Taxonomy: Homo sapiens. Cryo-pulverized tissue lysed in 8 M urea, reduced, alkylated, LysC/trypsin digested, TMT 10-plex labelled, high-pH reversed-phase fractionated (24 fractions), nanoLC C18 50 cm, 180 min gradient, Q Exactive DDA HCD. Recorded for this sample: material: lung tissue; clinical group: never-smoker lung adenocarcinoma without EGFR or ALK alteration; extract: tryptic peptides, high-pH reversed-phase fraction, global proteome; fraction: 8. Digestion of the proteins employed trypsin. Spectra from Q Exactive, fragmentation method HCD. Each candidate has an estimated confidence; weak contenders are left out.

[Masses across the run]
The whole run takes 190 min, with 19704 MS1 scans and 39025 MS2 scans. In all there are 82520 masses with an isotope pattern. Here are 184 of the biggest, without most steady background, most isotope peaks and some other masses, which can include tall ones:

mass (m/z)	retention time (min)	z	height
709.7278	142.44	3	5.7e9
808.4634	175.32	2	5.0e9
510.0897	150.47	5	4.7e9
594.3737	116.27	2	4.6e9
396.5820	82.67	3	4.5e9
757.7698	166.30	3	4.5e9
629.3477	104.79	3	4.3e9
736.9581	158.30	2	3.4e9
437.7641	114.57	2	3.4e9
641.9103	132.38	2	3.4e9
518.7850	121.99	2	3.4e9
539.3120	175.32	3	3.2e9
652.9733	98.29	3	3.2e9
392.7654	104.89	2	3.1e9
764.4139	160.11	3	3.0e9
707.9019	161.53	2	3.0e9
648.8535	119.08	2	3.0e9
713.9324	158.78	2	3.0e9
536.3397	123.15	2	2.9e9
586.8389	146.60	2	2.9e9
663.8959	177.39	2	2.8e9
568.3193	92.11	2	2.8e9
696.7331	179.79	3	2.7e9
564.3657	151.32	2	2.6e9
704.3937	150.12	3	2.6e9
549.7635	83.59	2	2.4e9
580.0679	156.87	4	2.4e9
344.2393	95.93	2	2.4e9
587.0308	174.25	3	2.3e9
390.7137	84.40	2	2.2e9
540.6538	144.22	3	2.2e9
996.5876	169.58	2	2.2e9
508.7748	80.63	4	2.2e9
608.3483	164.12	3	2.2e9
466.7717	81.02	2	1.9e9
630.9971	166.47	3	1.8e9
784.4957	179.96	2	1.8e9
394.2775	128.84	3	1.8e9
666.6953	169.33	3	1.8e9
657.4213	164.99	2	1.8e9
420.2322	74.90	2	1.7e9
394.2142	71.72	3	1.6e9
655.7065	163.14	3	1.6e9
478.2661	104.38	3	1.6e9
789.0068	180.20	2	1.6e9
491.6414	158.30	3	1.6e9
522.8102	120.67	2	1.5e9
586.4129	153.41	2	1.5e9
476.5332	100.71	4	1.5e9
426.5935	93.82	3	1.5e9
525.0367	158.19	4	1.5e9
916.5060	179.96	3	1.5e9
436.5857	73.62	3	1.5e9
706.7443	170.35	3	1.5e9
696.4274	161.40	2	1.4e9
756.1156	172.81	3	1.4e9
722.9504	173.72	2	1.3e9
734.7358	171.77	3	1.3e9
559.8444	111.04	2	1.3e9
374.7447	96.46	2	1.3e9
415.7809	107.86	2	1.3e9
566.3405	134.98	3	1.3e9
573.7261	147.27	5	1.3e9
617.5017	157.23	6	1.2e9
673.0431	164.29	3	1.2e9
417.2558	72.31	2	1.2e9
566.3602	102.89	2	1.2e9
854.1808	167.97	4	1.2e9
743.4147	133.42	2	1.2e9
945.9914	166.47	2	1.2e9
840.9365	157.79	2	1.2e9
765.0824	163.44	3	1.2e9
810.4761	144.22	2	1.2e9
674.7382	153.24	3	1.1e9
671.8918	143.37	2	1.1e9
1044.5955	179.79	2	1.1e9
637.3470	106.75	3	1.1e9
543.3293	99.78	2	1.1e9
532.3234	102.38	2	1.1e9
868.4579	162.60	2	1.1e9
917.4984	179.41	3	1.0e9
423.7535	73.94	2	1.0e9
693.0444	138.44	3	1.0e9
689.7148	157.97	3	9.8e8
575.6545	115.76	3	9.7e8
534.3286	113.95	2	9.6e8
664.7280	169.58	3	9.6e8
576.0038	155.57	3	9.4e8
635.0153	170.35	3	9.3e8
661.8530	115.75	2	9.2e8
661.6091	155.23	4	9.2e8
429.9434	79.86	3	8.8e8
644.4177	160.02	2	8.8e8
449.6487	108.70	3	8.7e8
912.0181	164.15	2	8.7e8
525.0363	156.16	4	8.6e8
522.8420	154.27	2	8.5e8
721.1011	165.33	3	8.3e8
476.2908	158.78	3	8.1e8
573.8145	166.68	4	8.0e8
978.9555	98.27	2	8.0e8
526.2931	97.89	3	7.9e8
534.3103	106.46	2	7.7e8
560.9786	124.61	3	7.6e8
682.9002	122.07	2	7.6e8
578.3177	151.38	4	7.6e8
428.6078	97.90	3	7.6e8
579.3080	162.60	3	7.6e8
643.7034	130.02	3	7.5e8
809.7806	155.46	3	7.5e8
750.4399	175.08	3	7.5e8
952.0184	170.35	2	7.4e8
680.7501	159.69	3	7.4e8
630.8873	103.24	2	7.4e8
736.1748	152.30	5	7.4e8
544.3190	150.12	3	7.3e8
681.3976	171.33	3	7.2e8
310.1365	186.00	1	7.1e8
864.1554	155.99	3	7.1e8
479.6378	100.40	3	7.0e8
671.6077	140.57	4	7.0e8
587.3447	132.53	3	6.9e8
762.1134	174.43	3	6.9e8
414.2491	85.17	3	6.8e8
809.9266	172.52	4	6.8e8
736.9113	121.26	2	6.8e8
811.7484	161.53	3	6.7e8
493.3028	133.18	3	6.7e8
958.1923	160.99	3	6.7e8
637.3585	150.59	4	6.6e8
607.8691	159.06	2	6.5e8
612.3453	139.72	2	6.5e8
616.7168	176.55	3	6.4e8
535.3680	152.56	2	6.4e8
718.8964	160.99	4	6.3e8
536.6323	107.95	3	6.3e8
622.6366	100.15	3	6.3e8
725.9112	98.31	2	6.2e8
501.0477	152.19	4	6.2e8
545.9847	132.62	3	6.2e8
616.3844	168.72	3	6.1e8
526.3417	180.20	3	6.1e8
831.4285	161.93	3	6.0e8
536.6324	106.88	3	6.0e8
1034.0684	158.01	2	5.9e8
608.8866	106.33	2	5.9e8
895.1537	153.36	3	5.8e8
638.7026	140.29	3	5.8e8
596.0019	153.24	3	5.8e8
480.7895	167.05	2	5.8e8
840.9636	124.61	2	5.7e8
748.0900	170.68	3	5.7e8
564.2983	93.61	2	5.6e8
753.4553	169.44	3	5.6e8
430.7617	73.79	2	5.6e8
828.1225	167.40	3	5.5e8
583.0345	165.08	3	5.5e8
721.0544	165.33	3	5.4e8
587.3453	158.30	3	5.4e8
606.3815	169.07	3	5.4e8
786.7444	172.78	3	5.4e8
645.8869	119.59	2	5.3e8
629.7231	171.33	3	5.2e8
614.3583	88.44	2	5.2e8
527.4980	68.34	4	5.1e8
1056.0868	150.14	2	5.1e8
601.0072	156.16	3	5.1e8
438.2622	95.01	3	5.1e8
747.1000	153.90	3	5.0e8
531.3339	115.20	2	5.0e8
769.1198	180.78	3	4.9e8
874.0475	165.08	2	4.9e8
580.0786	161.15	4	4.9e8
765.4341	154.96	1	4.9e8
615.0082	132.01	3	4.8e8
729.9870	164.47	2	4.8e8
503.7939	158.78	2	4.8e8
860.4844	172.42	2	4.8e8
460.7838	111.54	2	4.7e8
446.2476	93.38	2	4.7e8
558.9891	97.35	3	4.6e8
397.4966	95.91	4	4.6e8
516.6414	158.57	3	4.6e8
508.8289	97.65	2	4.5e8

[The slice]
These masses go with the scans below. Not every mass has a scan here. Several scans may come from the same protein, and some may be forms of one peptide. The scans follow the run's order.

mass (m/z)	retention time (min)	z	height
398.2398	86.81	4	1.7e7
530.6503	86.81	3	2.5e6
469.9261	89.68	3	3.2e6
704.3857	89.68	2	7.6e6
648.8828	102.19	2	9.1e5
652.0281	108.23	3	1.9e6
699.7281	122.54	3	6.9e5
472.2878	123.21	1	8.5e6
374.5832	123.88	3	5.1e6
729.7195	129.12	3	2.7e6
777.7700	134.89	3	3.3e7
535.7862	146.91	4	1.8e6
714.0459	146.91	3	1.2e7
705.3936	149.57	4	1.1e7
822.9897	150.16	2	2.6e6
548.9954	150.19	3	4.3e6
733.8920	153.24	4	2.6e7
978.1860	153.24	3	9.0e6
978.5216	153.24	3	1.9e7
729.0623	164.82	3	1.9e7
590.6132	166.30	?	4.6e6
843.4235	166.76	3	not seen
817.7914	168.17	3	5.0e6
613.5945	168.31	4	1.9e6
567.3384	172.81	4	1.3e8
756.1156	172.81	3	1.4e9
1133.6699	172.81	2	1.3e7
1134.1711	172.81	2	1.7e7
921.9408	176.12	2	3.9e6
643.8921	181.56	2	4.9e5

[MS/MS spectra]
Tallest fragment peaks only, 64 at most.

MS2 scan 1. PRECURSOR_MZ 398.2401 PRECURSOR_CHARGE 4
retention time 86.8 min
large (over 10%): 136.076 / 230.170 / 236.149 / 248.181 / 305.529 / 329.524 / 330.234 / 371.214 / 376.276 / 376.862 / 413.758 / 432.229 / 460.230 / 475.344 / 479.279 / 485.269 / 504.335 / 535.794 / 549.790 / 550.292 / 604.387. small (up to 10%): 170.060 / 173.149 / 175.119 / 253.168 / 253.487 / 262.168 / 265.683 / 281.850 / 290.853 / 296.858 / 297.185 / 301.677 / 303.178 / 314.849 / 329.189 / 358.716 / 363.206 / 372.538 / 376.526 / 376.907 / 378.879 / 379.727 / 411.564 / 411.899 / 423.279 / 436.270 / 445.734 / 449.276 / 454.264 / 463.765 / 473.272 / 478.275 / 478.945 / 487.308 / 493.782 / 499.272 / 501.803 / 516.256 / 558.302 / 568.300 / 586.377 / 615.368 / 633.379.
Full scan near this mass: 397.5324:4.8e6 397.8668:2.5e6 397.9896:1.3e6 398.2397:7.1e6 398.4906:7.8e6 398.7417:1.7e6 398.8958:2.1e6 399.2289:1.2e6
Top hit: (+229.16)-TRDRLDEVK(+229.16) - very high
Protein: Apolipoprotein E (APOE, P02649)
Fragment annotation: 376.276 [y1]; 475.344 [y2]; 604.387 [y3]; 301.677 [b3++]; 379.727 [b4++]; 253.487 [b4+++]; 436.270 [b5++]; 493.782 [b6++]; 329.524 [b6+++]; 558.302 [b7++]; 372.538 [b7+++]; 586.377 [y3-H2O]; 371.214 [b4-NH3++]; 485.269 [b6-NH3++]; 549.790 [b7-NH3++]; 230.170 [cleaved tag]; 550.292 [b7-NH3++ iso1]

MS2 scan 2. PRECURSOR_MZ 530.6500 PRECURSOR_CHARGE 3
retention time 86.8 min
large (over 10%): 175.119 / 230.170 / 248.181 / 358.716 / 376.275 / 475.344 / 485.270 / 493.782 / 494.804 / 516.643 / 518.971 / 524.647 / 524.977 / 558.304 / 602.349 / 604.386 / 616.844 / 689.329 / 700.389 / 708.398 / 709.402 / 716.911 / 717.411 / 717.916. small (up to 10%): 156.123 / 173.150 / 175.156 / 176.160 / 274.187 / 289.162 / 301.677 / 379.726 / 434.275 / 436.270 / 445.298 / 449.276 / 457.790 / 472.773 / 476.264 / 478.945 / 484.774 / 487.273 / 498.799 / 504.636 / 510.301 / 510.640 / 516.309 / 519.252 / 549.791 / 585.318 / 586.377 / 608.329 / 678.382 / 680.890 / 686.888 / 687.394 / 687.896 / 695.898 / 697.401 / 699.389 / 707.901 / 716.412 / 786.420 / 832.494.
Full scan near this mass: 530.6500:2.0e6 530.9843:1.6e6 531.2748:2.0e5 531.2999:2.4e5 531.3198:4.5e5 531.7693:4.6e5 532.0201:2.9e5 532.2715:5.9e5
The same neutral mass as scan 1, in a different charge state and at about the same time. Shared peaks include scan 1's b3++, b4++, b5++, b6++, b7++, y1, y2 and y3.
Top hit: (+229.16)-TRDRLDEVK(+229.16) - very high
Protein: Apolipoprotein E (APOE, P02649)
Fragment annotation: 376.275 [y1]; 475.344 [y2]; 604.386 [y3]; 832.494 [y5]; 494.804 [y6++]; 602.349 [b3]; 301.677 [b3++]; 379.726 [b4++]; 436.270 [b5++]; 493.782 [b6++]; 558.304 [b7++]; 586.377 [y3-H2O]; 585.318 [b3-NH3]; 484.774 [b6-H2O++]; 485.270 [b6-NH3++]; 549.791 [b7-NH3++]; 524.647 [p-H2O+++]; 524.977 [p-NH3+++]; 230.170 [cleaved tag]

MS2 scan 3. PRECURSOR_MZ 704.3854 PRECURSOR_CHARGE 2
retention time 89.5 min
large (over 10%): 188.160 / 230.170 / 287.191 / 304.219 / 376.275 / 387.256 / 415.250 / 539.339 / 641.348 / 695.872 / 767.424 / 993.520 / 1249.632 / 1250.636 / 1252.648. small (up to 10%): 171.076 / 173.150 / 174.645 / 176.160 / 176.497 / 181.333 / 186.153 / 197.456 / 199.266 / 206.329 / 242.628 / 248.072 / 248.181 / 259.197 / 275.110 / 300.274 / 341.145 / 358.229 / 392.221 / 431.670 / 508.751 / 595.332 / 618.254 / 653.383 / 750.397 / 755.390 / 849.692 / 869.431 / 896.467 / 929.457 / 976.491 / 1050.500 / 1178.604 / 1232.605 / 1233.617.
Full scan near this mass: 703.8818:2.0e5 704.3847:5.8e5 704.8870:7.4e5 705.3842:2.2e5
Top hit: (+229.16)-GQPENNYK(+229.16) - very high
Protein: Immunoglobulin gamma-1 heavy chain (P0DOX5) (or a close relative)
Fragment annotation: 376.275 [y1]; 539.339 [y2]; 653.383 [y3]; 767.424 [y4]; 896.467 [y5]; 993.520 [y6]; 287.191 [b1]; 415.250 [b2]; 641.348 [b4]; 755.390 [b5]; 869.431 [b6]; 750.397 [y4-NH3]; 976.491 [y6-NH3]; 259.197 [a1]; 387.256 [a2]; 695.872 [p-NH3++]; 341.145 [internal PEN]; 618.254 [internal PENNY]; 230.170 [cleaved tag]

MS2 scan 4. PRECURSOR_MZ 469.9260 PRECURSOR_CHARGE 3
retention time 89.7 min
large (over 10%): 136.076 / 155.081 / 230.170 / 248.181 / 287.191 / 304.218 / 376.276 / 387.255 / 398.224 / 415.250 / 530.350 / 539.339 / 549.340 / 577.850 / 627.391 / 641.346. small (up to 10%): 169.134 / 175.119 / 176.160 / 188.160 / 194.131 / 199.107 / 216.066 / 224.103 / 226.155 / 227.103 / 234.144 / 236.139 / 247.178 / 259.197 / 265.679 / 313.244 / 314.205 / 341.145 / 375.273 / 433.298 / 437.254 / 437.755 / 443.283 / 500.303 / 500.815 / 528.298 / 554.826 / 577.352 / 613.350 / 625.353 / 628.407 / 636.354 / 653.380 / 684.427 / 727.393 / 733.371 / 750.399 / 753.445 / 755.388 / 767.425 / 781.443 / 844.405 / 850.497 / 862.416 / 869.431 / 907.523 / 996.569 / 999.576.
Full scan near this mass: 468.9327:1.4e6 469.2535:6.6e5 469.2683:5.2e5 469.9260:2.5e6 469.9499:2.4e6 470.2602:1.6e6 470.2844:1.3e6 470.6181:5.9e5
Same neutral mass as scan 3, in a different charge state and at about the same time. Recurring here: scan 3's b2, b4, b5, b6, y1, y2, y3 and y4.
Top hit: (+229.16)-GQPENNYK(+229.16) - very high
Protein: Immunoglobulin gamma-1 heavy chain (P0DOX5) (or a close relative)
Fragment annotation: 376.276 [y1]; 539.339 [y2]; 653.380 [y3]; 767.425 [y4]; 287.191 [b1]; 415.250 [b2]; 641.346 [b4]; 755.388 [b5]; 869.431 [b6]; 636.354 [y3-NH3]; 750.399 [y4-NH3]; 398.224 [b2-NH3]; 259.197 [a1]; 387.255 [a2]; 613.350 [a4]; 727.393 [a5]; 199.107 [internal PE-CO]; 227.103 [internal PE]; 341.145 [internal PEN]; 136.076 [Imm-Y]; 230.170 [cleaved tag]

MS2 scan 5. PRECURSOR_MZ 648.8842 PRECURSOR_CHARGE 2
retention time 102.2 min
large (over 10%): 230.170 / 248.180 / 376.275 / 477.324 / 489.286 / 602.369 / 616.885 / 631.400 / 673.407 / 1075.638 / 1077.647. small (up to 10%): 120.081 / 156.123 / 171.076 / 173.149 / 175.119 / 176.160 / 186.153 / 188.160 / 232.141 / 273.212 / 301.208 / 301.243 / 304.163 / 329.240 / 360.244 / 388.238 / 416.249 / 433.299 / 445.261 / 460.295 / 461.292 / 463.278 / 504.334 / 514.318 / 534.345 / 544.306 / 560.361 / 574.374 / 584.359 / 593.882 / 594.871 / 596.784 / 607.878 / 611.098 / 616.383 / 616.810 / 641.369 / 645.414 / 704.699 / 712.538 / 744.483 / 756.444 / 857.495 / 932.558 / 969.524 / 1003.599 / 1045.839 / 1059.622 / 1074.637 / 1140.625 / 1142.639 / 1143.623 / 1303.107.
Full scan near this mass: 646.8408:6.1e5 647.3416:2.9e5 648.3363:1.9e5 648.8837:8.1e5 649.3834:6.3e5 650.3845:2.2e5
Top hit: (+229.16)-ASTLAM(+15.99)TK(+229.16) - very high
Protein: Golgin subfamily A member 3 (GOLGA3, Q08378)
Fragment annotation: 376.275 [y1]; 477.324 [y2]; 301.208 [b1]; 388.238 [b2]; 489.286 [b3]; 602.369 [b4]; 673.407 [b5]; 460.295 [y2-NH3]; 560.361 [y3-CH4SO]; 631.400 [y4-CH4SO]; 744.483 [y5-CH4SO]; 932.558 [y7-CH4SO]; 584.359 [b4-H2O]; 756.444 [b6-CH4SO]; 857.495 [b7-CH4SO]; 273.212 [a1]; 360.244 [a2]; 461.292 [a3]; 574.374 [a4]; 645.414 [a5]; 616.885 [p-CH4SO++]; 230.170 [cleaved tag]

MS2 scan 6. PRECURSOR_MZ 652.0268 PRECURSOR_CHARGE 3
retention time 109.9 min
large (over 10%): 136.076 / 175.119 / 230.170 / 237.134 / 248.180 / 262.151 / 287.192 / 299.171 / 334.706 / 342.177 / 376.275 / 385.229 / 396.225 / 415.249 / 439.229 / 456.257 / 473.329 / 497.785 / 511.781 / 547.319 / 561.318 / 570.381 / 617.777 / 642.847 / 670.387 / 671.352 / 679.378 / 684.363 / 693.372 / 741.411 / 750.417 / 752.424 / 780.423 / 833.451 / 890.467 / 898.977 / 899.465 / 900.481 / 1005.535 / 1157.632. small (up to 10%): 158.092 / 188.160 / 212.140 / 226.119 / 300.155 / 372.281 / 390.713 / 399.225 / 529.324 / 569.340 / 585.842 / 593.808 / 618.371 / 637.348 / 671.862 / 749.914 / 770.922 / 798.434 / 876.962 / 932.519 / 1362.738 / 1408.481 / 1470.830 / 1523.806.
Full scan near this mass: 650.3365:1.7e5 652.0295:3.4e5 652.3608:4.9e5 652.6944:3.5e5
Top hit: (+229.16)-GQPREPQVYTLPPSR - very high
Protein: Immunoglobulin gamma-1 heavy chain (P0DOX5) (or a close relative)
Fragment annotation: 175.119 [y1]; 262.151 [y2]; 456.257 [y4]; 569.340 [y5]; 670.387 [y6]; 833.451 [y7]; 932.519 [y8]; 1157.632 [y10]; 287.192 [b1]; 415.249 [b2]; 334.706 [b4++]; 399.225 [b5++]; 511.781 [b7++]; 561.318 [b8++]; 642.847 [b9++]; 693.372 [b10++]; 749.914 [b11++]; 798.434 [b12++]; 158.092 [y1-NH3]; 342.177 [y3-NH3]; 439.229 [y4-NH3]; 780.423 [b5-NH3]; 390.713 [b5-NH3++]; 1005.535 [b7-NH3]; 684.363 [b10-H2O++]; 226.119 [internal QP]; 136.076 [Imm-Y]; 230.170 [cleaved tag]

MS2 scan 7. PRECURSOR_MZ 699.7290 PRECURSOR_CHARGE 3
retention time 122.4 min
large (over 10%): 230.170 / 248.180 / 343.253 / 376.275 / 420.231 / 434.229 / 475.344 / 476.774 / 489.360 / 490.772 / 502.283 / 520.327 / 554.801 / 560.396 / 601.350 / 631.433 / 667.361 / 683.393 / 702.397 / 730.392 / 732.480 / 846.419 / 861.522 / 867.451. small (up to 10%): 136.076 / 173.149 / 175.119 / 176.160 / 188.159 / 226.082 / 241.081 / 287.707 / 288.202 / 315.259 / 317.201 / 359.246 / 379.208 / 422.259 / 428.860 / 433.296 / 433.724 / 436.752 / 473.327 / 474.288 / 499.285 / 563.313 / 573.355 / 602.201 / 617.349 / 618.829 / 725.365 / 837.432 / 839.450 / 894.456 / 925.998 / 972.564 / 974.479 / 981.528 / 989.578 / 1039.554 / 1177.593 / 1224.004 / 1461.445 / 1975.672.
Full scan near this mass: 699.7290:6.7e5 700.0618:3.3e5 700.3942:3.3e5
Top hit: (+229.16)-SGQVEHLQQETAALK(+229.16) - very high
Protein: Golgin subfamily A member 3 (GOLGA3, Q08378)
Fragment annotation: 376.275 [y1]; 489.360 [y2]; 560.396 [y3]; 631.433 [y4]; 732.480 [y5]; 861.522 [y6]; 989.578 [y7]; 317.201 [b1]; 502.283 [b3]; 601.350 [b4]; 730.392 [b5]; 867.451 [b6]; 434.229 [b6++]; 490.772 [b7++]; 554.801 [b8++]; 618.829 [b9++]; 359.246 [y1-NH3]; 422.259 [y6-H2O++]; 972.564 [y7-NH3]; 725.365 [b11-NH3++]; 474.288 [a3]; 573.355 [a4]; 702.397 [a5]; 839.450 [a6]; 379.208 [internal HLQ]; 230.170 [cleaved tag]

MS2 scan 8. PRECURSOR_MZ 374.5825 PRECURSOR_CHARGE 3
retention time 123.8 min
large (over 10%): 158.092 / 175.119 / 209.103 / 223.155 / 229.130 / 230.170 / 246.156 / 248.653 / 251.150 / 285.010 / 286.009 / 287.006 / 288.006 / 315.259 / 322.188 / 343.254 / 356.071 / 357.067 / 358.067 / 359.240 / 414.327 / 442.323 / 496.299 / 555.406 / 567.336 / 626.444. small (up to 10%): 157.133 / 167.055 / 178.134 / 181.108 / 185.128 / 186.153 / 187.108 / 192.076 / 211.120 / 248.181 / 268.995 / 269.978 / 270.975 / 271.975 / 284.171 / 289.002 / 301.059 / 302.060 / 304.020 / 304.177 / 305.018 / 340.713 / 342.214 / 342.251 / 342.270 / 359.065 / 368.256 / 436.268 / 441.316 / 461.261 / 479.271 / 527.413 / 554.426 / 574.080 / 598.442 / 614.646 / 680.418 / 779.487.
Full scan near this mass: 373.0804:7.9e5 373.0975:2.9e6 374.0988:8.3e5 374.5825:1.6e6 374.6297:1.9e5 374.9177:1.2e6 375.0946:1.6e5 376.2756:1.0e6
Top hit: (+229.16)-LVLAHLAR - very high
Protein: Hexokinase-3 (HK3, P52790)
Fragment annotation: 175.119 [y1]; 246.156 [y2]; 359.240 [y3]; 496.299 [y4]; 248.653 [y4++]; 567.336 [y5]; 284.171 [y5++]; 680.418 [y6]; 340.713 [y6++]; 779.487 [y7]; 343.254 [b1]; 442.323 [b2]; 555.406 [b3]; 626.444 [b4]; 158.092 [y1-NH3]; 229.130 [y2-NH3]; 342.214 [y3-NH3]; 479.271 [y4-NH3]; 315.259 [a1]; 414.327 [a2]; 527.413 [a3]; 157.133 [internal LA-CO]; 181.108 [internal AH-CO]; 185.128 [internal LA]; 209.103 [internal AH]; 223.155 [internal HL-CO]; 251.150 [internal HL]; 322.188 [internal LAH]; 230.170 [cleaved tag]

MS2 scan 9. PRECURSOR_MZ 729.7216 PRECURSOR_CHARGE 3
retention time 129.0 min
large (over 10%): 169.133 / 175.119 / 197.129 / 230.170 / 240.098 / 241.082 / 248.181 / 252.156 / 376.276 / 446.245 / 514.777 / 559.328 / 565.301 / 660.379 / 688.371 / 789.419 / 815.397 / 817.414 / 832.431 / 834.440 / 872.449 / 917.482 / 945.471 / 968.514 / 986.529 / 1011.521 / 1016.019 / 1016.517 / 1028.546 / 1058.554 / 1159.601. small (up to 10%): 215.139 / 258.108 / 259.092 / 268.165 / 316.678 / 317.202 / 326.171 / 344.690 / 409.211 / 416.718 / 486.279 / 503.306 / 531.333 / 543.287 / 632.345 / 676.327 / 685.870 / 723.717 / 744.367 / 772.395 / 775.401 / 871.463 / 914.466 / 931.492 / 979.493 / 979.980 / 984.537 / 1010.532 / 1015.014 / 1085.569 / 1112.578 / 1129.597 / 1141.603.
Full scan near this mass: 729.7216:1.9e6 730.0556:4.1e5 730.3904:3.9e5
Top hit: (+229.16)-SELEEQLTPVAEETRAR - very high
Protein: Apolipoprotein E (APOE, P02649)
Fragment annotation: 175.119 [y1]; 503.306 [y4]; 252.156 [y4++]; 632.345 [y5]; 316.678 [y5++]; 832.431 [y7]; 416.718 [y7++]; 931.492 [y8]; 1028.546 [y9]; 514.777 [y9++]; 1129.597 [y10]; 565.301 [y10++]; 685.870 [y12++]; 871.463 [y15++]; 317.202 [b1]; 446.245 [b2]; 559.328 [b3]; 688.371 [b4]; 817.414 [b5]; 945.471 [b6]; 1058.554 [b7]; 1159.601 [b8]; 486.279 [y4-NH3]; 744.367 [y6-NH3]; 815.397 [y7-NH3]; 914.466 [y8-NH3]; 1010.532 [y9-H2O]; 1011.521 [y9-NH3]; 1112.578 [y10-NH3]; 1141.603 [b8-H2O]; 531.333 [a3]; 660.379 [a4]; 789.419 [a5]; 917.482 [a6]; 723.717 [p-H2O+++]; 169.133 [internal PV-CO]; 197.129 [internal PV]; 215.139 [internal LT]; 240.098 [internal EQ-H2O]; 241.082 [internal EE-H2O]; 258.108 [internal EQ]; 259.092 [internal EE]; 268.165 [internal PVA]; 230.170 [cleaved tag]

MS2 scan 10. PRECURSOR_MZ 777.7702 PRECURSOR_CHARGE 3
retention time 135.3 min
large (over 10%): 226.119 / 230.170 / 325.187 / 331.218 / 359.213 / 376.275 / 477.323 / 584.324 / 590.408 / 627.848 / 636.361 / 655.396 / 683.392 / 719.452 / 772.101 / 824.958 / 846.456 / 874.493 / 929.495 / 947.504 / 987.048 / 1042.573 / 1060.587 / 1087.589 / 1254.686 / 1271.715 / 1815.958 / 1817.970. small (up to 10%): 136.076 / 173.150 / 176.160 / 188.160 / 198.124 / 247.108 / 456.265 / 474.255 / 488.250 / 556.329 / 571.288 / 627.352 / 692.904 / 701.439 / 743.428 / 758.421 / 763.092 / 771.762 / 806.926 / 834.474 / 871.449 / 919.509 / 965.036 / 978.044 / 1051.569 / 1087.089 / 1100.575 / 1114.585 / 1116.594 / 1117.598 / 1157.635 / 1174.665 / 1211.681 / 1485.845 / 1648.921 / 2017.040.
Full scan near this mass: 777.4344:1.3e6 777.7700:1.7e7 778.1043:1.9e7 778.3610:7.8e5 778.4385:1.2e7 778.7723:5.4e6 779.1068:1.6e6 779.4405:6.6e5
Top hit: (+229.16)-EPQVYTLPPSRDELTK(+229.16) - very high
Protein: Immunoglobulin gamma-1 heavy chain (P0DOX5) (or a close relative)
Fragment annotation: 376.275 [y1]; 477.323 [y2]; 590.408 [y3]; 719.452 [y4]; 834.474 [y5]; 1174.665 [y8]; 1271.715 [y9]; 636.361 [y9++]; 692.904 [y10++]; 1485.845 [y11]; 743.428 [y11++]; 1648.921 [y12]; 824.958 [y12++]; 874.493 [y13++]; 987.048 [y15++]; 359.213 [b1]; 456.265 [b2]; 584.324 [b3]; 683.392 [b4]; 846.456 [b5]; 947.504 [b6]; 1060.587 [b7]; 1157.635 [b8]; 1254.686 [b9]; 806.926 [b12++]; 871.449 [b13++]; 701.439 [y4-H2O]; 627.352 [y9-H2O++]; 627.848 [y9-NH3++]; 978.044 [y15-H2O++]; 929.495 [b6-H2O]; 1042.573 [b7-H2O]; 331.218 [a1]; 556.329 [a3]; 655.396 [a4]; 919.509 [a6]; 771.762 [p-H2O+++]; 772.101 [p-NH3+++]; 198.124 [internal PQ-CO]; 226.119 [internal PQ]; 325.187 [internal PQV]; 488.250 [internal PQVY]; 136.076 [Imm-Y]; 230.170 [cleaved tag]

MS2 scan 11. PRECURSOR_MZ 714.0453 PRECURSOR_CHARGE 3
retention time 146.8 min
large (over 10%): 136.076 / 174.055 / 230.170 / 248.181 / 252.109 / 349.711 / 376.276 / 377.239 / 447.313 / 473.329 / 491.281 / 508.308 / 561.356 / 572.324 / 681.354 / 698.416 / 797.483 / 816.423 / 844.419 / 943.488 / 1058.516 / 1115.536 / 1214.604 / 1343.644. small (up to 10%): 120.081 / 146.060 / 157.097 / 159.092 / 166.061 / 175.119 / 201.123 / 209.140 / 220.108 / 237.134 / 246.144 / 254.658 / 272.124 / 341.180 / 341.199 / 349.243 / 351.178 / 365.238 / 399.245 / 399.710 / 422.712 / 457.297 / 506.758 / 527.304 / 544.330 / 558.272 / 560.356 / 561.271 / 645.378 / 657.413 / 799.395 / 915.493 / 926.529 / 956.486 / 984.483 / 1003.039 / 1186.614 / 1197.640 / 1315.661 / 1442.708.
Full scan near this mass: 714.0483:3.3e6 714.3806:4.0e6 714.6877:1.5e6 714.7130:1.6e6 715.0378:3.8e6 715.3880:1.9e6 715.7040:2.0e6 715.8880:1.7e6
Top hit: (+229.16)-FNW(+3.99)YVDGVEVHNAK(+229.16) - high
Protein: Immunoglobulin gamma-1 heavy chain (P0DOX5) (or a close relative)
Fragment annotation: 376.276 [y1]; 447.313 [y2]; 561.356 [y3]; 698.416 [y4]; 349.711 [y4++]; 797.483 [y5]; 399.245 [y5++]; 926.529 [y6]; 1197.640 [y9]; 377.239 [b1]; 491.281 [b2]; 681.354 [b3]; 844.419 [b4]; 943.488 [b5]; 1058.516 [b6]; 1115.536 [b7]; 1214.604 [b8]; 1343.644 [b9]; 1442.708 [b10]; 544.330 [y3-NH3]; 341.199 [y4-NH3++]; 816.423 [y12-H2O++]; 349.243 [a1]; 915.493 [a5]; 1186.614 [a8]; 1315.661 [a9]; 157.097 [internal GV]; 209.140 [internal VH-CO]; 237.134 [internal VH]; 252.109 [internal HN]; 272.124 [internal VDG]; 351.178 [internal VHN]; 120.081 [Imm-F]; 136.076 [Imm-Y]; 159.092 [Imm-W]; 230.170 [cleaved tag]

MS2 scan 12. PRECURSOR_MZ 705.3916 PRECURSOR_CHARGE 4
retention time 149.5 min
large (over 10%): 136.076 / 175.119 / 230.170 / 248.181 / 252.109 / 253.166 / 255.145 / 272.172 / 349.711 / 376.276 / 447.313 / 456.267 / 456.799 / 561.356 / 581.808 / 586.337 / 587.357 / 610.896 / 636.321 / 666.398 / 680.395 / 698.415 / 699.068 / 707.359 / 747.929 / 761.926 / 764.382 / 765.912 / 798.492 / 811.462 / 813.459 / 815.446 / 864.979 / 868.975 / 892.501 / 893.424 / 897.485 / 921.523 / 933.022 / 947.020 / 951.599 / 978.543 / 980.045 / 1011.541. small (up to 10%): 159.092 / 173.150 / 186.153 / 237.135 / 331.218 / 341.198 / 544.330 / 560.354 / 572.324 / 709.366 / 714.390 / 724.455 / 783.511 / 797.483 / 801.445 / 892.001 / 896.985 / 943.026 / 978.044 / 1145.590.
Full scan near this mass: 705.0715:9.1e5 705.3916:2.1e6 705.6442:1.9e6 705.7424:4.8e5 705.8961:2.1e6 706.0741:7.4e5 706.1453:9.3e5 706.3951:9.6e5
Relative to scan 11, this peptide measures about 678.42 Da heavier. The peaks in common include that scan's y1, y2, y3, y4, y4++ and y5.
Top hit: (+229.16)-PEVK(+229.16)FNWYVDGVEVHNAK(+229.16) - very high
Protein: Immunoglobulin gamma-1 heavy chain (P0DOX5) (or a close relative)
Fragment annotation: 376.276 [y1]; 447.313 [y2]; 561.356 [y3]; 698.415 [y4]; 349.711 [y4++]; 797.483 [y5]; 636.321 [y14+++]; 456.267 [b2]; 456.799 [b4++]; 587.357 [b6++]; 680.395 [b7++]; 761.926 [b8++]; 811.462 [b9++]; 868.975 [b10++]; 897.485 [b11++]; 947.020 [b12++]; 1011.541 [b13++]; 544.330 [y3-NH3]; 341.198 [y4-NH3++]; 237.135 [internal VH]; 252.109 [internal HN]; 136.076 [Imm-Y]; 159.092 [Imm-W]; 230.170 [cleaved tag]

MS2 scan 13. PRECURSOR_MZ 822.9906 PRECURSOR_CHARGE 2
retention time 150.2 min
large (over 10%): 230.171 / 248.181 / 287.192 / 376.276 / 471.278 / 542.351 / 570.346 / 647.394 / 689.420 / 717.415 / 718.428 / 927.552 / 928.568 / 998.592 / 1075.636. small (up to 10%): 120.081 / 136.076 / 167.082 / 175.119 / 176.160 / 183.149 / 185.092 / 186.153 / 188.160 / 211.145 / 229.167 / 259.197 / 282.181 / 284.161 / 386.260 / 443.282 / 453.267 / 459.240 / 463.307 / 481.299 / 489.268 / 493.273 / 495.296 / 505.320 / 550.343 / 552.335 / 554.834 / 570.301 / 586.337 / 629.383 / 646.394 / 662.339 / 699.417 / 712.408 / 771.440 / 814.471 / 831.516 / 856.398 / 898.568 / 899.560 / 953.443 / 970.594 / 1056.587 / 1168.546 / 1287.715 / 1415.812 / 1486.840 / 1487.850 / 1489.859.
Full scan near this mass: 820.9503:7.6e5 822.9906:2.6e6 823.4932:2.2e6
Top hit: (+229.16)-GPSVFPLAPSSK(+229.16) - very high
Protein: Immunoglobulin gamma-1 heavy chain (P0DOX5) (or a close relative)
Fragment annotation: 376.276 [y1]; 463.307 [y2]; 550.343 [y3]; 647.394 [y4]; 718.428 [y5]; 831.516 [y6]; 928.568 [y7]; 1075.636 [y8]; 287.192 [b1]; 471.278 [b3]; 570.346 [b4]; 717.415 [b5]; 814.471 [b6]; 927.552 [b7]; 998.592 [b8]; 629.383 [y4-H2O]; 453.267 [b3-H2O]; 552.335 [b4-H2O]; 259.197 [a1]; 443.282 [a3]; 542.351 [a4]; 689.420 [a5]; 899.560 [a7]; 970.594 [a8]; 167.082 [internal PS-H2O]; 183.149 [internal PL-CO]; 185.092 [internal PS]; 211.145 [internal PL]; 282.181 [internal PLA]; 284.161 [internal PSV]; 120.081 [Imm-F]; 230.171 [cleaved tag]

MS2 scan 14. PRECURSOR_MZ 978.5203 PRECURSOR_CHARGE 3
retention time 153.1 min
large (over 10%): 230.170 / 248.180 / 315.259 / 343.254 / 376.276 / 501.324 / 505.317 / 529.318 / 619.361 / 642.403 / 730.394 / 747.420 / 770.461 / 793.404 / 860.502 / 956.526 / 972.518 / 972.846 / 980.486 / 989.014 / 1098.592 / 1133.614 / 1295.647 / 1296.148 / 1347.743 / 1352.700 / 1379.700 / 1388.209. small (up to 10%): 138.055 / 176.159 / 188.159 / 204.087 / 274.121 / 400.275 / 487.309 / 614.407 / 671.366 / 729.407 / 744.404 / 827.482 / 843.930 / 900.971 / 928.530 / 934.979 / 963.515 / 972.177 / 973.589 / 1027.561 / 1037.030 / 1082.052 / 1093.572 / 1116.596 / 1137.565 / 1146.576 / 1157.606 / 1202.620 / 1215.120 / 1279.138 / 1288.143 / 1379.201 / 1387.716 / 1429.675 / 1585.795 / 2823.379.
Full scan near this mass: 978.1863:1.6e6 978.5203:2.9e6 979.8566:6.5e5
Top hit: (+229.16)-LGELQGEAASREDTIC(+57.02)LLQNEK(+229.16) via the M+1 peak - very high
Protein: Golgin subfamily A member 3 (GOLGA3, Q08378)
Fragment annotation: 376.276 [y1]; 505.317 [y2]; 619.361 [y3]; 747.420 [y4]; 860.502 [y5]; 973.589 [y6]; 1133.614 [y7]; 1347.743 [y9]; 989.014 [y15++]; 1082.052 [y17++]; 1202.620 [y19++]; 1295.647 [y21++]; 343.254 [b1]; 400.275 [b2]; 529.318 [b3]; 642.403 [b4]; 770.461 [b5]; 827.482 [b6]; 956.526 [b7]; 1027.561 [b8]; 1098.592 [b9]; 671.366 [b11++]; 1585.795 [b13]; 793.404 [b13++]; 843.930 [b14++]; 980.486 [b16++]; 1037.030 [b17++]; 1093.572 [b18++]; 1157.606 [b19++]; 1279.138 [b21++]; 487.309 [y2-H2O]; 729.407 [y4-H2O]; 730.394 [y4-NH3]; 1116.596 [y7-NH3]; 1137.565 [y18-NH3++]; 315.259 [a1]; 501.324 [a3]; 614.407 [a4]; 928.530 [a7]; 972.177 [p-H2O+++]; 972.518 [p-NH3+++]; 274.121 [internal IC(+57.02)]; 230.170 [cleaved tag]; 972.846 [p-NH3+++ iso1]; 1296.148 [y21++ iso1]

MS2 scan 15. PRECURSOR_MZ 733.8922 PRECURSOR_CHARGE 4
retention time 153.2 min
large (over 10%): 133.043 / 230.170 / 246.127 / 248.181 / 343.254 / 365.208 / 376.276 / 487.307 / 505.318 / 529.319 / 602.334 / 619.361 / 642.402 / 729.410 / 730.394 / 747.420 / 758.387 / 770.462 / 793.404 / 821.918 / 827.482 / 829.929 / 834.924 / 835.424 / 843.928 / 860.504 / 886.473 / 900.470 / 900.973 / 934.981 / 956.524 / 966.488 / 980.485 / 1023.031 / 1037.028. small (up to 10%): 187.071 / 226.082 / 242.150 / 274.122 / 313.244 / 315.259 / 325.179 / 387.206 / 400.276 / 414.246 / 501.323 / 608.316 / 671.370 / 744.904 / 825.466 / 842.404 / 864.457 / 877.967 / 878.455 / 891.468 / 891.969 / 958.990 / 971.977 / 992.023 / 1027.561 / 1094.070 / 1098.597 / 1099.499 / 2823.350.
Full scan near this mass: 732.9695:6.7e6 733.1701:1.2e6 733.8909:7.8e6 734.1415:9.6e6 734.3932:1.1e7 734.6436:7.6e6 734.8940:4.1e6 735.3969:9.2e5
Top hit: (+229.16)-LGELQGEAASREDTIC(+57.02)LLQNEK(+229.16) - very high
Protein: Golgin subfamily A member 3 (GOLGA3, Q08378)
Fragment annotation: 376.276 [y1]; 505.318 [y2]; 619.361 [y3]; 747.420 [y4]; 860.504 [y5]; 343.254 [b1]; 400.276 [b2]; 529.319 [b3]; 642.402 [b4]; 770.462 [b5]; 827.482 [b6]; 956.524 [b7]; 1027.561 [b8]; 1098.597 [b9]; 671.370 [b11++]; 793.404 [b13++]; 843.928 [b14++]; 900.470 [b15++]; 980.485 [b16++]; 1037.028 [b17++]; 487.307 [y2-H2O]; 602.334 [y3-NH3]; 729.410 [y4-H2O]; 730.394 [y4-NH3]; 365.208 [y4-H2O++]; 834.924 [b14-H2O++]; 891.468 [b15-H2O++]; 971.977 [b16-NH3++]; 315.259 [a1]; 501.323 [a3]; 187.071 [internal GE]; 242.150 [internal LQ]; 246.127 [internal IC(+57.02)-CO]; 274.122 [internal IC(+57.02)]; 387.206 [internal IC(+57.02)L]; 133.043 [Imm-C(cam)]; 230.170 [cleaved tag]; 835.424 [b14-H2O++ iso1]; 891.969 [b15-H2O++ iso1]; 900.973 [b15++ iso1]

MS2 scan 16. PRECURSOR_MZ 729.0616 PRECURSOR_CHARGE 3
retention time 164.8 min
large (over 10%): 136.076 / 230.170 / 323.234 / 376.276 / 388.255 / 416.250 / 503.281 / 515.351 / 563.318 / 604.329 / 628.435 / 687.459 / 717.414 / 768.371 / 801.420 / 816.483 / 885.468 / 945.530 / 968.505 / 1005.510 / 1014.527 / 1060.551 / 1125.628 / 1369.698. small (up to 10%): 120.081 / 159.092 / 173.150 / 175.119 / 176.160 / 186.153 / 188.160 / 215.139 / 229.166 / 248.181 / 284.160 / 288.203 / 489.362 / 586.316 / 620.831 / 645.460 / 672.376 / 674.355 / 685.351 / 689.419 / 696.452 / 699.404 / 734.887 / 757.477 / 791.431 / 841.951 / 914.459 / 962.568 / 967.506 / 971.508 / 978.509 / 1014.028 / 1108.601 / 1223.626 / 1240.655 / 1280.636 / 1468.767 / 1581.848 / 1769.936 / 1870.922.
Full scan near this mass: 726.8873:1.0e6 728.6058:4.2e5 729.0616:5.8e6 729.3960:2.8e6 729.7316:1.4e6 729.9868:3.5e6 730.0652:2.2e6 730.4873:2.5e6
Top hit: (+229.16)-WSTLVEDYGMELRK(+229.16) - very high
Protein: 26S proteasome non-ATPase regulatory subunit 12 (PSMD12, O00232)
Fragment annotation: 376.276 [y1]; 645.460 [y3]; 323.234 [y3++]; 962.568 [y6]; 1125.628 [y7]; 563.318 [y7++]; 1240.655 [y8]; 620.831 [y8++]; 1369.698 [y9]; 685.351 [y9++]; 1468.767 [y10]; 734.887 [y10++]; 1581.848 [y11]; 791.431 [y11++]; 841.951 [y12++]; 1769.936 [y13]; 885.468 [y13++]; 416.250 [b1]; 503.281 [b2]; 604.329 [b3]; 717.414 [b4]; 816.483 [b5]; 945.530 [b6]; 1060.551 [b7]; 1280.636 [b9]; 515.351 [y2-NH3]; 628.435 [y3-NH3]; 757.477 [y4-NH3]; 1108.601 [y7-NH3]; 586.316 [b3-H2O]; 699.404 [b4-H2O]; 388.255 [a1]; 689.419 [a4]; 215.139 [internal TL]; 136.076 [Imm-Y]; 159.092 [Imm-W]; 230.170 [cleaved tag]

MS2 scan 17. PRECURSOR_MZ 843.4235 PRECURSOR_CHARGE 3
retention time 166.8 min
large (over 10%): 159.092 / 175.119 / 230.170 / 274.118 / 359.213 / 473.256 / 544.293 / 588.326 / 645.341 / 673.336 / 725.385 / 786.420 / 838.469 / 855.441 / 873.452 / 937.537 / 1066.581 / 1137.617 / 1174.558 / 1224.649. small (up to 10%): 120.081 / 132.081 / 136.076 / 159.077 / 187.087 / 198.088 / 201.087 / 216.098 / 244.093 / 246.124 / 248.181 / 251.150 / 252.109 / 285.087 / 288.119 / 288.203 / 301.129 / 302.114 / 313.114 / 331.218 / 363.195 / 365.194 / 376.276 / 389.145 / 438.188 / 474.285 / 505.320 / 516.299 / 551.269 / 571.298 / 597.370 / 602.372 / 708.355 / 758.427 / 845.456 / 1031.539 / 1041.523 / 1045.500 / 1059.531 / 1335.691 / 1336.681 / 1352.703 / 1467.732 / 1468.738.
Top hit: (+229.16)-ENAEISWDQSAEVLHNWIR via the M+2 peak - very high
Protein: Mitochondrial 10-formyltetrahydrofolate dehydrogenase (ALDH1L2, Q3SY69)
Fragment annotation: 175.119 [y1]; 288.203 [y2]; 474.285 [y3]; 588.326 [y4]; 725.385 [y5]; 363.195 [y5++]; 838.469 [y6]; 937.537 [y7]; 1066.581 [y8]; 1137.617 [y9]; 1224.649 [y10]; 1352.703 [y11]; 1467.732 [y12]; 359.213 [b1]; 473.256 [b2]; 544.293 [b3]; 673.336 [b4]; 786.420 [b5]; 873.452 [b6]; 1059.531 [b7]; 1174.558 [b8]; 571.298 [y4-NH3]; 708.355 [y5-NH3]; 1335.691 [y11-NH3]; 855.441 [b6-H2O]; 1041.523 [b7-H2O]; 331.218 [a1]; 516.299 [a3]; 645.341 [a4]; 758.427 [a5]; 845.456 [a6]; 1031.539 [a7]; 159.077 [internal SA]; 198.088 [internal QS-H2O]; 201.087 [internal AE]; 216.098 [internal QS]; 244.093 [internal DQ]; 246.124 [internal SW-CO]; 251.150 [internal LH]; 252.109 [internal HN]; 274.118 [internal SW]; 288.119 [internal SAE]; 301.129 [internal NW]; 302.114 [internal WD]; 365.194 [internal LHN]; 389.145 [internal SWD]; 438.188 [internal HNW]; 551.269 [internal LHNW]; 159.092 [Imm-W]; 230.170 [cleaved tag]; 1468.738 [y12 iso1]

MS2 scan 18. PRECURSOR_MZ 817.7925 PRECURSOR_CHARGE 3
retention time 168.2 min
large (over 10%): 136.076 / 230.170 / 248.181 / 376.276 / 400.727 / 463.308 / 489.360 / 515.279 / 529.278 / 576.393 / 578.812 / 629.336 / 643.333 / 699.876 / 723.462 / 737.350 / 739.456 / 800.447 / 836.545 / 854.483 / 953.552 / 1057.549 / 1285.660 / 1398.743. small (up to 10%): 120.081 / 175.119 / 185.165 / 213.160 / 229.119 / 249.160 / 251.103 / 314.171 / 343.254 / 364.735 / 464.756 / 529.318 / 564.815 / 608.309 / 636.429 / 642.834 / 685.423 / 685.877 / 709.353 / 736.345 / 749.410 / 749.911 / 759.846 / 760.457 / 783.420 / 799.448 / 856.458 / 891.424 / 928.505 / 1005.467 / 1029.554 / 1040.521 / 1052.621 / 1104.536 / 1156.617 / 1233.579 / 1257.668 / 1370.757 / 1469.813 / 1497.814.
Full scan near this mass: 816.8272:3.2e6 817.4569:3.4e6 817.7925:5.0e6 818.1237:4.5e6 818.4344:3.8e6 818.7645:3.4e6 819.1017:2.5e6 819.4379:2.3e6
Top hit: (+229.16)-LRGEDQEVELVVDYISK(+229.16) via the M+1 peak - very high
Protein: Mitochondrial 10-formyltetrahydrofolate dehydrogenase (ALDH1L2, Q3SY69)
Fragment annotation: 376.276 [y1]; 463.308 [y2]; 576.393 [y3]; 739.456 [y4]; 854.483 [y5]; 953.552 [y6]; 1052.621 [y7]; 343.254 [b1]; 685.423 [b4]; 800.447 [b5]; 400.727 [b5++]; 928.505 [b6]; 464.756 [b6++]; 1057.549 [b7]; 529.278 [b7++]; 1156.617 [b8]; 578.812 [b8++]; 1285.660 [b9]; 643.333 [b9++]; 1398.743 [b10]; 699.876 [b10++]; 1497.814 [b11]; 749.410 [b11++]; 856.458 [b13++]; 783.420 [b5-NH3]; 1040.521 [b7-NH3]; 1029.554 [a7]; 1257.668 [a9]; 1370.757 [a10]; 1469.813 [a11]; 185.165 [internal LV-CO]; 213.160 [internal LV]; 229.119 [internal EV]; 314.171 [internal VVD]; 136.076 [Imm-Y]; 230.170 [cleaved tag]; 749.911 [b11++ iso1]

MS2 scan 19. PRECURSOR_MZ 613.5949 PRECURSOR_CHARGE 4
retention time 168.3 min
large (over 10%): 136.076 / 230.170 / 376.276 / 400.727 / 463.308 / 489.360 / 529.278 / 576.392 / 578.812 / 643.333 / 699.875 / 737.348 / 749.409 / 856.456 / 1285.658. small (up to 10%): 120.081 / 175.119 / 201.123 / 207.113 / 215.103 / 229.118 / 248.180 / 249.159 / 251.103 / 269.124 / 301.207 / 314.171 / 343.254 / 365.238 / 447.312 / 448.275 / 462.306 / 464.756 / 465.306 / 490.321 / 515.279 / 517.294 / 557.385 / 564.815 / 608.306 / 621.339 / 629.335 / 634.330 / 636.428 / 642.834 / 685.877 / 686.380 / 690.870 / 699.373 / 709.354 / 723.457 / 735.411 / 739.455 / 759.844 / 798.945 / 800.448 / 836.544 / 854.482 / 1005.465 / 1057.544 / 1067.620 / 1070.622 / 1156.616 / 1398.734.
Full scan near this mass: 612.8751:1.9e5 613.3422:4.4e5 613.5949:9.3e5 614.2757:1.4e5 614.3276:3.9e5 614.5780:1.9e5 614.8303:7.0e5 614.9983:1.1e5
Top hit: (+229.16)-LRGEDQEVELVVDYISK(+229.16) via the M+1 peak - very high
Protein: Mitochondrial 10-formyltetrahydrofolate dehydrogenase (ALDH1L2, Q3SY69)
Fragment annotation: 376.276 [y1]; 463.308 [y2]; 576.392 [y3]; 739.455 [y4]; 854.482 [y5]; 343.254 [b1]; 800.448 [b5]; 400.727 [b5++]; 464.756 [b6++]; 1057.544 [b7]; 529.278 [b7++]; 1156.616 [b8]; 578.812 [b8++]; 1285.658 [b9]; 643.333 [b9++]; 1398.734 [b10]; 699.875 [b10++]; 749.409 [b11++]; 798.945 [b12++]; 856.456 [b13++]; 634.330 [b9-H2O++]; 690.870 [b10-H2O++]; 201.123 [internal IS]; 215.103 [internal VD]; 229.118 [internal EV]; 314.171 [internal VVD]; 136.076 [Imm-Y]; 230.170 [cleaved tag]

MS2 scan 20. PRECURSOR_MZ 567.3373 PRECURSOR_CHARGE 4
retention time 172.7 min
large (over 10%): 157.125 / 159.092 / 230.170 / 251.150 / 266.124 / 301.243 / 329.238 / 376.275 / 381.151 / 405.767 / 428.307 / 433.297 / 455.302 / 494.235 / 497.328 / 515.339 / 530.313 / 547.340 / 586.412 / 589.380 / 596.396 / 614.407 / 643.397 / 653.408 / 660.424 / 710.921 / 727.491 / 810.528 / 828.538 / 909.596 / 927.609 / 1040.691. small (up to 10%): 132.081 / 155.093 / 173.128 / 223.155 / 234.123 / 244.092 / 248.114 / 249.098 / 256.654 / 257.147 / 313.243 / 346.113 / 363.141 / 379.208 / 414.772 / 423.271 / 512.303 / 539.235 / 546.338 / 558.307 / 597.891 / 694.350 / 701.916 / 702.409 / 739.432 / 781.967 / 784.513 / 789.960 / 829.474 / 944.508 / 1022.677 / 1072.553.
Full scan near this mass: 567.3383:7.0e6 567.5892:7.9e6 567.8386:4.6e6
Top hit: (+229.16)-VVSVLTVLHQDWLNGK(+229.16) - very high
Protein: Immunoglobulin gamma-1 heavy chain (P0DOX5) (or a close relative)
Fragment annotation: 376.275 [y1]; 433.297 [y2]; 547.340 [y3]; 660.424 [y4]; 329.238 [b1]; 428.307 [b2]; 515.339 [b3]; 614.407 [b4]; 727.491 [b5]; 828.538 [b6]; 927.609 [b7]; 1040.691 [b8]; 589.380 [b9++]; 653.408 [b10++]; 710.921 [b11++]; 530.313 [y3-NH3]; 643.397 [y4-NH3]; 829.474 [y5-NH3]; 944.508 [y6-NH3]; 1072.553 [y7-NH3]; 497.328 [b3-H2O]; 596.396 [b4-H2O]; 810.528 [b6-H2O]; 909.596 [b7-H2O]; 1022.677 [b8-H2O]; 701.916 [b11-H2O++]; 702.409 [b11-NH3++]; 301.243 [a1]; 586.412 [a4]; 223.155 [internal LH-CO]; 244.092 [internal QD]; 251.150 [internal LH]; 266.124 [internal HQ]; 379.208 [internal LHQ]; 381.151 [internal HQD]; 494.235 [internal LHQD]; 159.092 [Imm-W]; 230.170 [cleaved tag]

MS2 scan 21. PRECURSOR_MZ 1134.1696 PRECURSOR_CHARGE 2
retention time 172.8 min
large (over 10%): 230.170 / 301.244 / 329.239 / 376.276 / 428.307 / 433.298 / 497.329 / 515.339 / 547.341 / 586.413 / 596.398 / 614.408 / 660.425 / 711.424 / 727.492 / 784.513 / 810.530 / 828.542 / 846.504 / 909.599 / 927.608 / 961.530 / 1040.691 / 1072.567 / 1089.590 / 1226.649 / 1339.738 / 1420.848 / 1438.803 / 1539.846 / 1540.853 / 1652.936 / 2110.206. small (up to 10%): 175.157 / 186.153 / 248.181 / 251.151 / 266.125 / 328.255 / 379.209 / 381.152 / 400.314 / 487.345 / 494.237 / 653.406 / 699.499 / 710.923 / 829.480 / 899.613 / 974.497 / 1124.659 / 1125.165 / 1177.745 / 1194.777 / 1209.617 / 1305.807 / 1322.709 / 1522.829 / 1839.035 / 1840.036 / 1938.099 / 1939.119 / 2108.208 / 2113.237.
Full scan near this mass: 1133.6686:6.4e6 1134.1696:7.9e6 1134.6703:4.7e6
Top hit: (+229.16)-VVSVLTVLHQDWLNGK(+229.16) via the M+1 peak - very high
Protein: Immunoglobulin gamma-1 heavy chain (P0DOX5) (or a close relative)
Fragment annotation: 376.276 [y1]; 433.298 [y2]; 547.341 [y3]; 660.425 [y4]; 846.504 [y5]; 961.530 [y6]; 1089.590 [y7]; 1226.649 [y8]; 1339.738 [y9]; 1438.803 [y10]; 1539.846 [y11]; 1652.936 [y12]; 1839.035 [y14]; 1938.099 [y15]; 329.239 [b1]; 428.307 [b2]; 515.339 [b3]; 614.408 [b4]; 727.492 [b5]; 828.542 [b6]; 927.608 [b7]; 1040.691 [b8]; 1177.745 [b9]; 1305.807 [b10]; 653.406 [b10++]; 1420.848 [b11]; 710.923 [b11++]; 829.480 [y5-NH3]; 1072.567 [y7-NH3]; 1209.617 [y8-NH3]; 1322.709 [y9-NH3]; 1522.829 [y11-NH3]; 497.329 [b3-H2O]; 596.398 [b4-H2O]; 810.530 [b6-H2O]; 909.599 [b7-H2O]; 301.244 [a1]; 400.314 [a2]; 487.345 [a3]; 586.413 [a4]; 699.499 [a5]; 899.613 [a7]; 1124.659 [p-H2O++]; 1125.165 [p-NH3++]; 251.151 [internal LH]; 266.125 [internal HQ]; 379.209 [internal LHQ]; 381.152 [internal HQD]; 494.237 [internal LHQD]; 230.170 [cleaved tag]; 711.424 [b11++ iso1]; 1540.853 [y11 iso1]; 1840.036 [y14 iso1]; 1939.119 [y15 iso1]

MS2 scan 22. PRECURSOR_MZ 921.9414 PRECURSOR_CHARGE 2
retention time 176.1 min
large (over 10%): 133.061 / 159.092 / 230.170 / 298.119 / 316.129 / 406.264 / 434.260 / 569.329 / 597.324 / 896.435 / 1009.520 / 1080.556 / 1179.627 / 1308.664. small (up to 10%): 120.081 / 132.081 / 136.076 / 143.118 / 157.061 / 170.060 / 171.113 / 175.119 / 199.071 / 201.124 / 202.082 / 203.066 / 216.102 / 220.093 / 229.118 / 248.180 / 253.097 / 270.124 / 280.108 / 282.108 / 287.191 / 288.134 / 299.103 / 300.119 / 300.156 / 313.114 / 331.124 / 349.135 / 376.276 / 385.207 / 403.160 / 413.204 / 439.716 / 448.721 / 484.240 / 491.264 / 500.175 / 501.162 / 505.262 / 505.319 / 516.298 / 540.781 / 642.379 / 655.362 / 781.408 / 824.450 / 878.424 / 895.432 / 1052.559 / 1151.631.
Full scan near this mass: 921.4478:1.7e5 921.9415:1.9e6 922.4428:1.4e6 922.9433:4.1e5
Top hit: (+229.16)-GFYPSDIAVEWESN - very high
Protein: Immunoglobulin gamma-1 heavy chain (P0DOX5) (or a close relative)
Fragment annotation: 133.061 [y1]; 220.093 [y2]; 349.135 [y3]; 287.191 [b1]; 434.260 [b2]; 597.324 [b3]; 781.408 [b5]; 896.435 [b6]; 1009.520 [b7]; 1080.556 [b8]; 1179.627 [b9]; 1308.664 [b10]; 202.082 [y2-H2O]; 203.066 [y2-NH3]; 331.124 [y3-H2O]; 878.424 [b6-H2O]; 406.264 [a2]; 569.329 [a3]; 1052.559 [a8]; 1151.631 [a9]; 143.118 [internal AV-CO]; 171.113 [internal AV]; 201.124 [internal DI-CO]; 229.118 [internal DI]; 282.108 [internal PSD-H2O]; 288.134 [internal EW-CO]; 298.119 [internal EW-H2O]; 300.119 [internal PSD]; 300.156 [internal DIA]; 316.129 [internal EW]; 403.160 [internal WES]; 413.204 [internal PSDI]; 484.240 [internal PSDIA]; 120.081 [Imm-F]; 136.076 [Imm-Y]; 159.092 [Imm-W]; 230.170 [cleaved tag]

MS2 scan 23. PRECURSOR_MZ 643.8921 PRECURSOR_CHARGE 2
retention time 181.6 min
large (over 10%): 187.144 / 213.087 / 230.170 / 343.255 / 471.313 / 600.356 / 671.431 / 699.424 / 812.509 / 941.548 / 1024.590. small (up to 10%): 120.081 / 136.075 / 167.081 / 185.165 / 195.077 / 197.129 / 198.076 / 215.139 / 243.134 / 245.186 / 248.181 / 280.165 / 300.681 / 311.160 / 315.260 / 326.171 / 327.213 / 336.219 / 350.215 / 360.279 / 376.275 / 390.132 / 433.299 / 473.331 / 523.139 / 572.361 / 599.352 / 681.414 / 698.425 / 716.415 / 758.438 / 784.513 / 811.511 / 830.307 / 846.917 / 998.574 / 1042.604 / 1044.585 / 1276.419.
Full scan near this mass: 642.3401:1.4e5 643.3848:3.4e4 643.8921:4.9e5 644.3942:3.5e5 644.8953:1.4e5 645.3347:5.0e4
Top hit: (+229.16)-LQEVIETLL - very high
Protein: 26S proteasome non-ATPase regulatory subunit 12 (PSMD12, O00232)
Fragment annotation: 245.186 [y2]; 343.255 [b1]; 471.313 [b2]; 600.356 [b3]; 699.424 [b4]; 812.509 [b5]; 941.548 [b6]; 1042.604 [b7]; 681.414 [b4-H2O]; 1024.590 [b7-H2O]; 315.260 [a1]; 572.361 [a3]; 671.431 [a4]; 784.513 [a5]; 187.144 [internal TL-CO]; 197.129 [internal TL-H2O]; 215.139 [internal TL]; 243.134 [internal IE]; 230.170 [cleaved tag]

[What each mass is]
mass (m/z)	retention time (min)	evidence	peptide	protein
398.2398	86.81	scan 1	(+229.16)-TRDRLDEVK(+229.16)	APOE
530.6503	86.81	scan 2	(+229.16)-TRDRLDEVK(+229.16)	APOE
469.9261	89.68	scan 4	(+229.16)-GQPENNYK(+229.16)	Immunoglobulin gamma-1 heavy chain (P0DOX5) (or a close relative)
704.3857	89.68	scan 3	(+229.16)-GQPENNYK(+229.16)	Immunoglobulin gamma-1 heavy chain (P0DOX5) (or a close relative)
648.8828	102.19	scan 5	(+229.16)-ASTLAM(+15.99)TK(+229.16)	GOLGA3
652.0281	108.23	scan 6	(+229.16)-GQPREPQVYTLPPSR	Immunoglobulin gamma-1 heavy chain (P0DOX5) (or a close relative)
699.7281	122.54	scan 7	(+229.16)-SGQVEHLQQETAALK(+229.16)	GOLGA3
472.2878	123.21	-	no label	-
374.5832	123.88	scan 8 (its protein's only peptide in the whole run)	(+229.16)-LVLAHLAR	HK3 (rests on one peptide)
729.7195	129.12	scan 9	(+229.16)-SELEEQLTPVAEETRAR	APOE
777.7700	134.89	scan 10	(+229.16)-EPQVYTLPPSRDELTK(+229.16)	Immunoglobulin gamma-1 heavy chain (P0DOX5) (or a close relative)
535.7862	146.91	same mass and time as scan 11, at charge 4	(+229.16)-FNW(+3.99)YVDGVEVHNAK(+229.16)	Immunoglobulin gamma-1 heavy chain (P0DOX5) (or a close relative)
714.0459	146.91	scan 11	(+229.16)-FNW(+3.99)YVDGVEVHNAK(+229.16)	Immunoglobulin gamma-1 heavy chain (P0DOX5) (or a close relative)
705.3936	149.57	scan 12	(+229.16)-PEVK(+229.16)FNWYVDGVEVHNAK(+229.16)	Immunoglobulin gamma-1 heavy chain (P0DOX5) (or a close relative)
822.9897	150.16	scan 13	(+229.16)-GPSVFPLAPSSK(+229.16)	Immunoglobulin gamma-1 heavy chain (P0DOX5) (or a close relative)
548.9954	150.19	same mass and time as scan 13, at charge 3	(+229.16)-GPSVFPLAPSSK(+229.16)	Immunoglobulin gamma-1 heavy chain (P0DOX5) (or a close relative)
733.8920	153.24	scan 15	(+229.16)-LGELQGEAASREDTIC(+57.02)LLQNEK(+229.16)	GOLGA3
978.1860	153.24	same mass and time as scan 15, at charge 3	(+229.16)-LGELQGEAASREDTIC(+57.02)LLQNEK(+229.16)	GOLGA3
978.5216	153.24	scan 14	(+229.16)-LGELQGEAASREDTIC(+57.02)LLQNEK(+229.16) via the M+1 peak	GOLGA3
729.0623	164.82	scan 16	(+229.16)-WSTLVEDYGMELRK(+229.16)	PSMD12
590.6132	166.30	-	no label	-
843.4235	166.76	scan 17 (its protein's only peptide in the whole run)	(+229.16)-ENAEISWDQSAEVLHNWIR via the M+2 peak	ALDH1L2 (rests on one peptide)
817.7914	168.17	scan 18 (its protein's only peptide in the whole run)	(+229.16)-LRGEDQEVELVVDYISK(+229.16) via the M+1 peak	ALDH1L2 (rests on one peptide)
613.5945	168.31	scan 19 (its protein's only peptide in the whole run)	(+229.16)-LRGEDQEVELVVDYISK(+229.16) via the M+1 peak	ALDH1L2 (rests on one peptide)
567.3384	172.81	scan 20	(+229.16)-VVSVLTVLHQDWLNGK(+229.16)	Immunoglobulin gamma-1 heavy chain (P0DOX5) (or a close relative)
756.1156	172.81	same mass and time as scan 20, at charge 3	(+229.16)-VVSVLTVLHQDWLNGK(+229.16)	Immunoglobulin gamma-1 heavy chain (P0DOX5) (or a close relative)
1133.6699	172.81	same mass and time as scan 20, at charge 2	(+229.16)-VVSVLTVLHQDWLNGK(+229.16)	Immunoglobulin gamma-1 heavy chain (P0DOX5) (or a close relative)
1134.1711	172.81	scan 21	(+229.16)-VVSVLTVLHQDWLNGK(+229.16) via the M+1 peak	Immunoglobulin gamma-1 heavy chain (P0DOX5) (or a close relative)
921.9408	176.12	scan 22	(+229.16)-GFYPSDIAVEWESN	Immunoglobulin gamma-1 heavy chain (P0DOX5) (or a close relative)
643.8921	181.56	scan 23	(+229.16)-LQEVIETLL	PSMD12

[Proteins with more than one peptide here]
- Scans 1, 2 and 9: 2 peptides of Apolipoprotein E (APOE, P02649). These scans cover residues 94-110 and 243-251 of its 317 residues.
- Scans 3, 4, 6, 10, 11, 12, 13, 20, 21 and 22: 8 peptides of Immunoglobulin gamma-1 heavy chain (P0DOX5). These scans cover residues 124-135, 273-290, 304-319, 343-362 and 373-394 of its 449 residues. Each could also come from a close relative.
- Scans 5, 7, 14 and 15: 3 peptides of Golgin subfamily A member 3 (GOLGA3, Q08378). These scans cover residues 201-208, 754-775 and 821-835 of its 1498 residues.
- Scans 16 and 23: 2 peptides of 26S proteasome non-ATPase regulatory subunit 12 (PSMD12, O00232). These scans cover residues 40-48 and 317-330 of its 456 residues.
- Scans 17, 18 and 19: 2 peptides of Mitochondrial 10-formyltetrahydrofolate dehydrogenase (ALDH1L2, Q3SY69). These scans cover residues 229-247 and 416-432 of its 923 residues.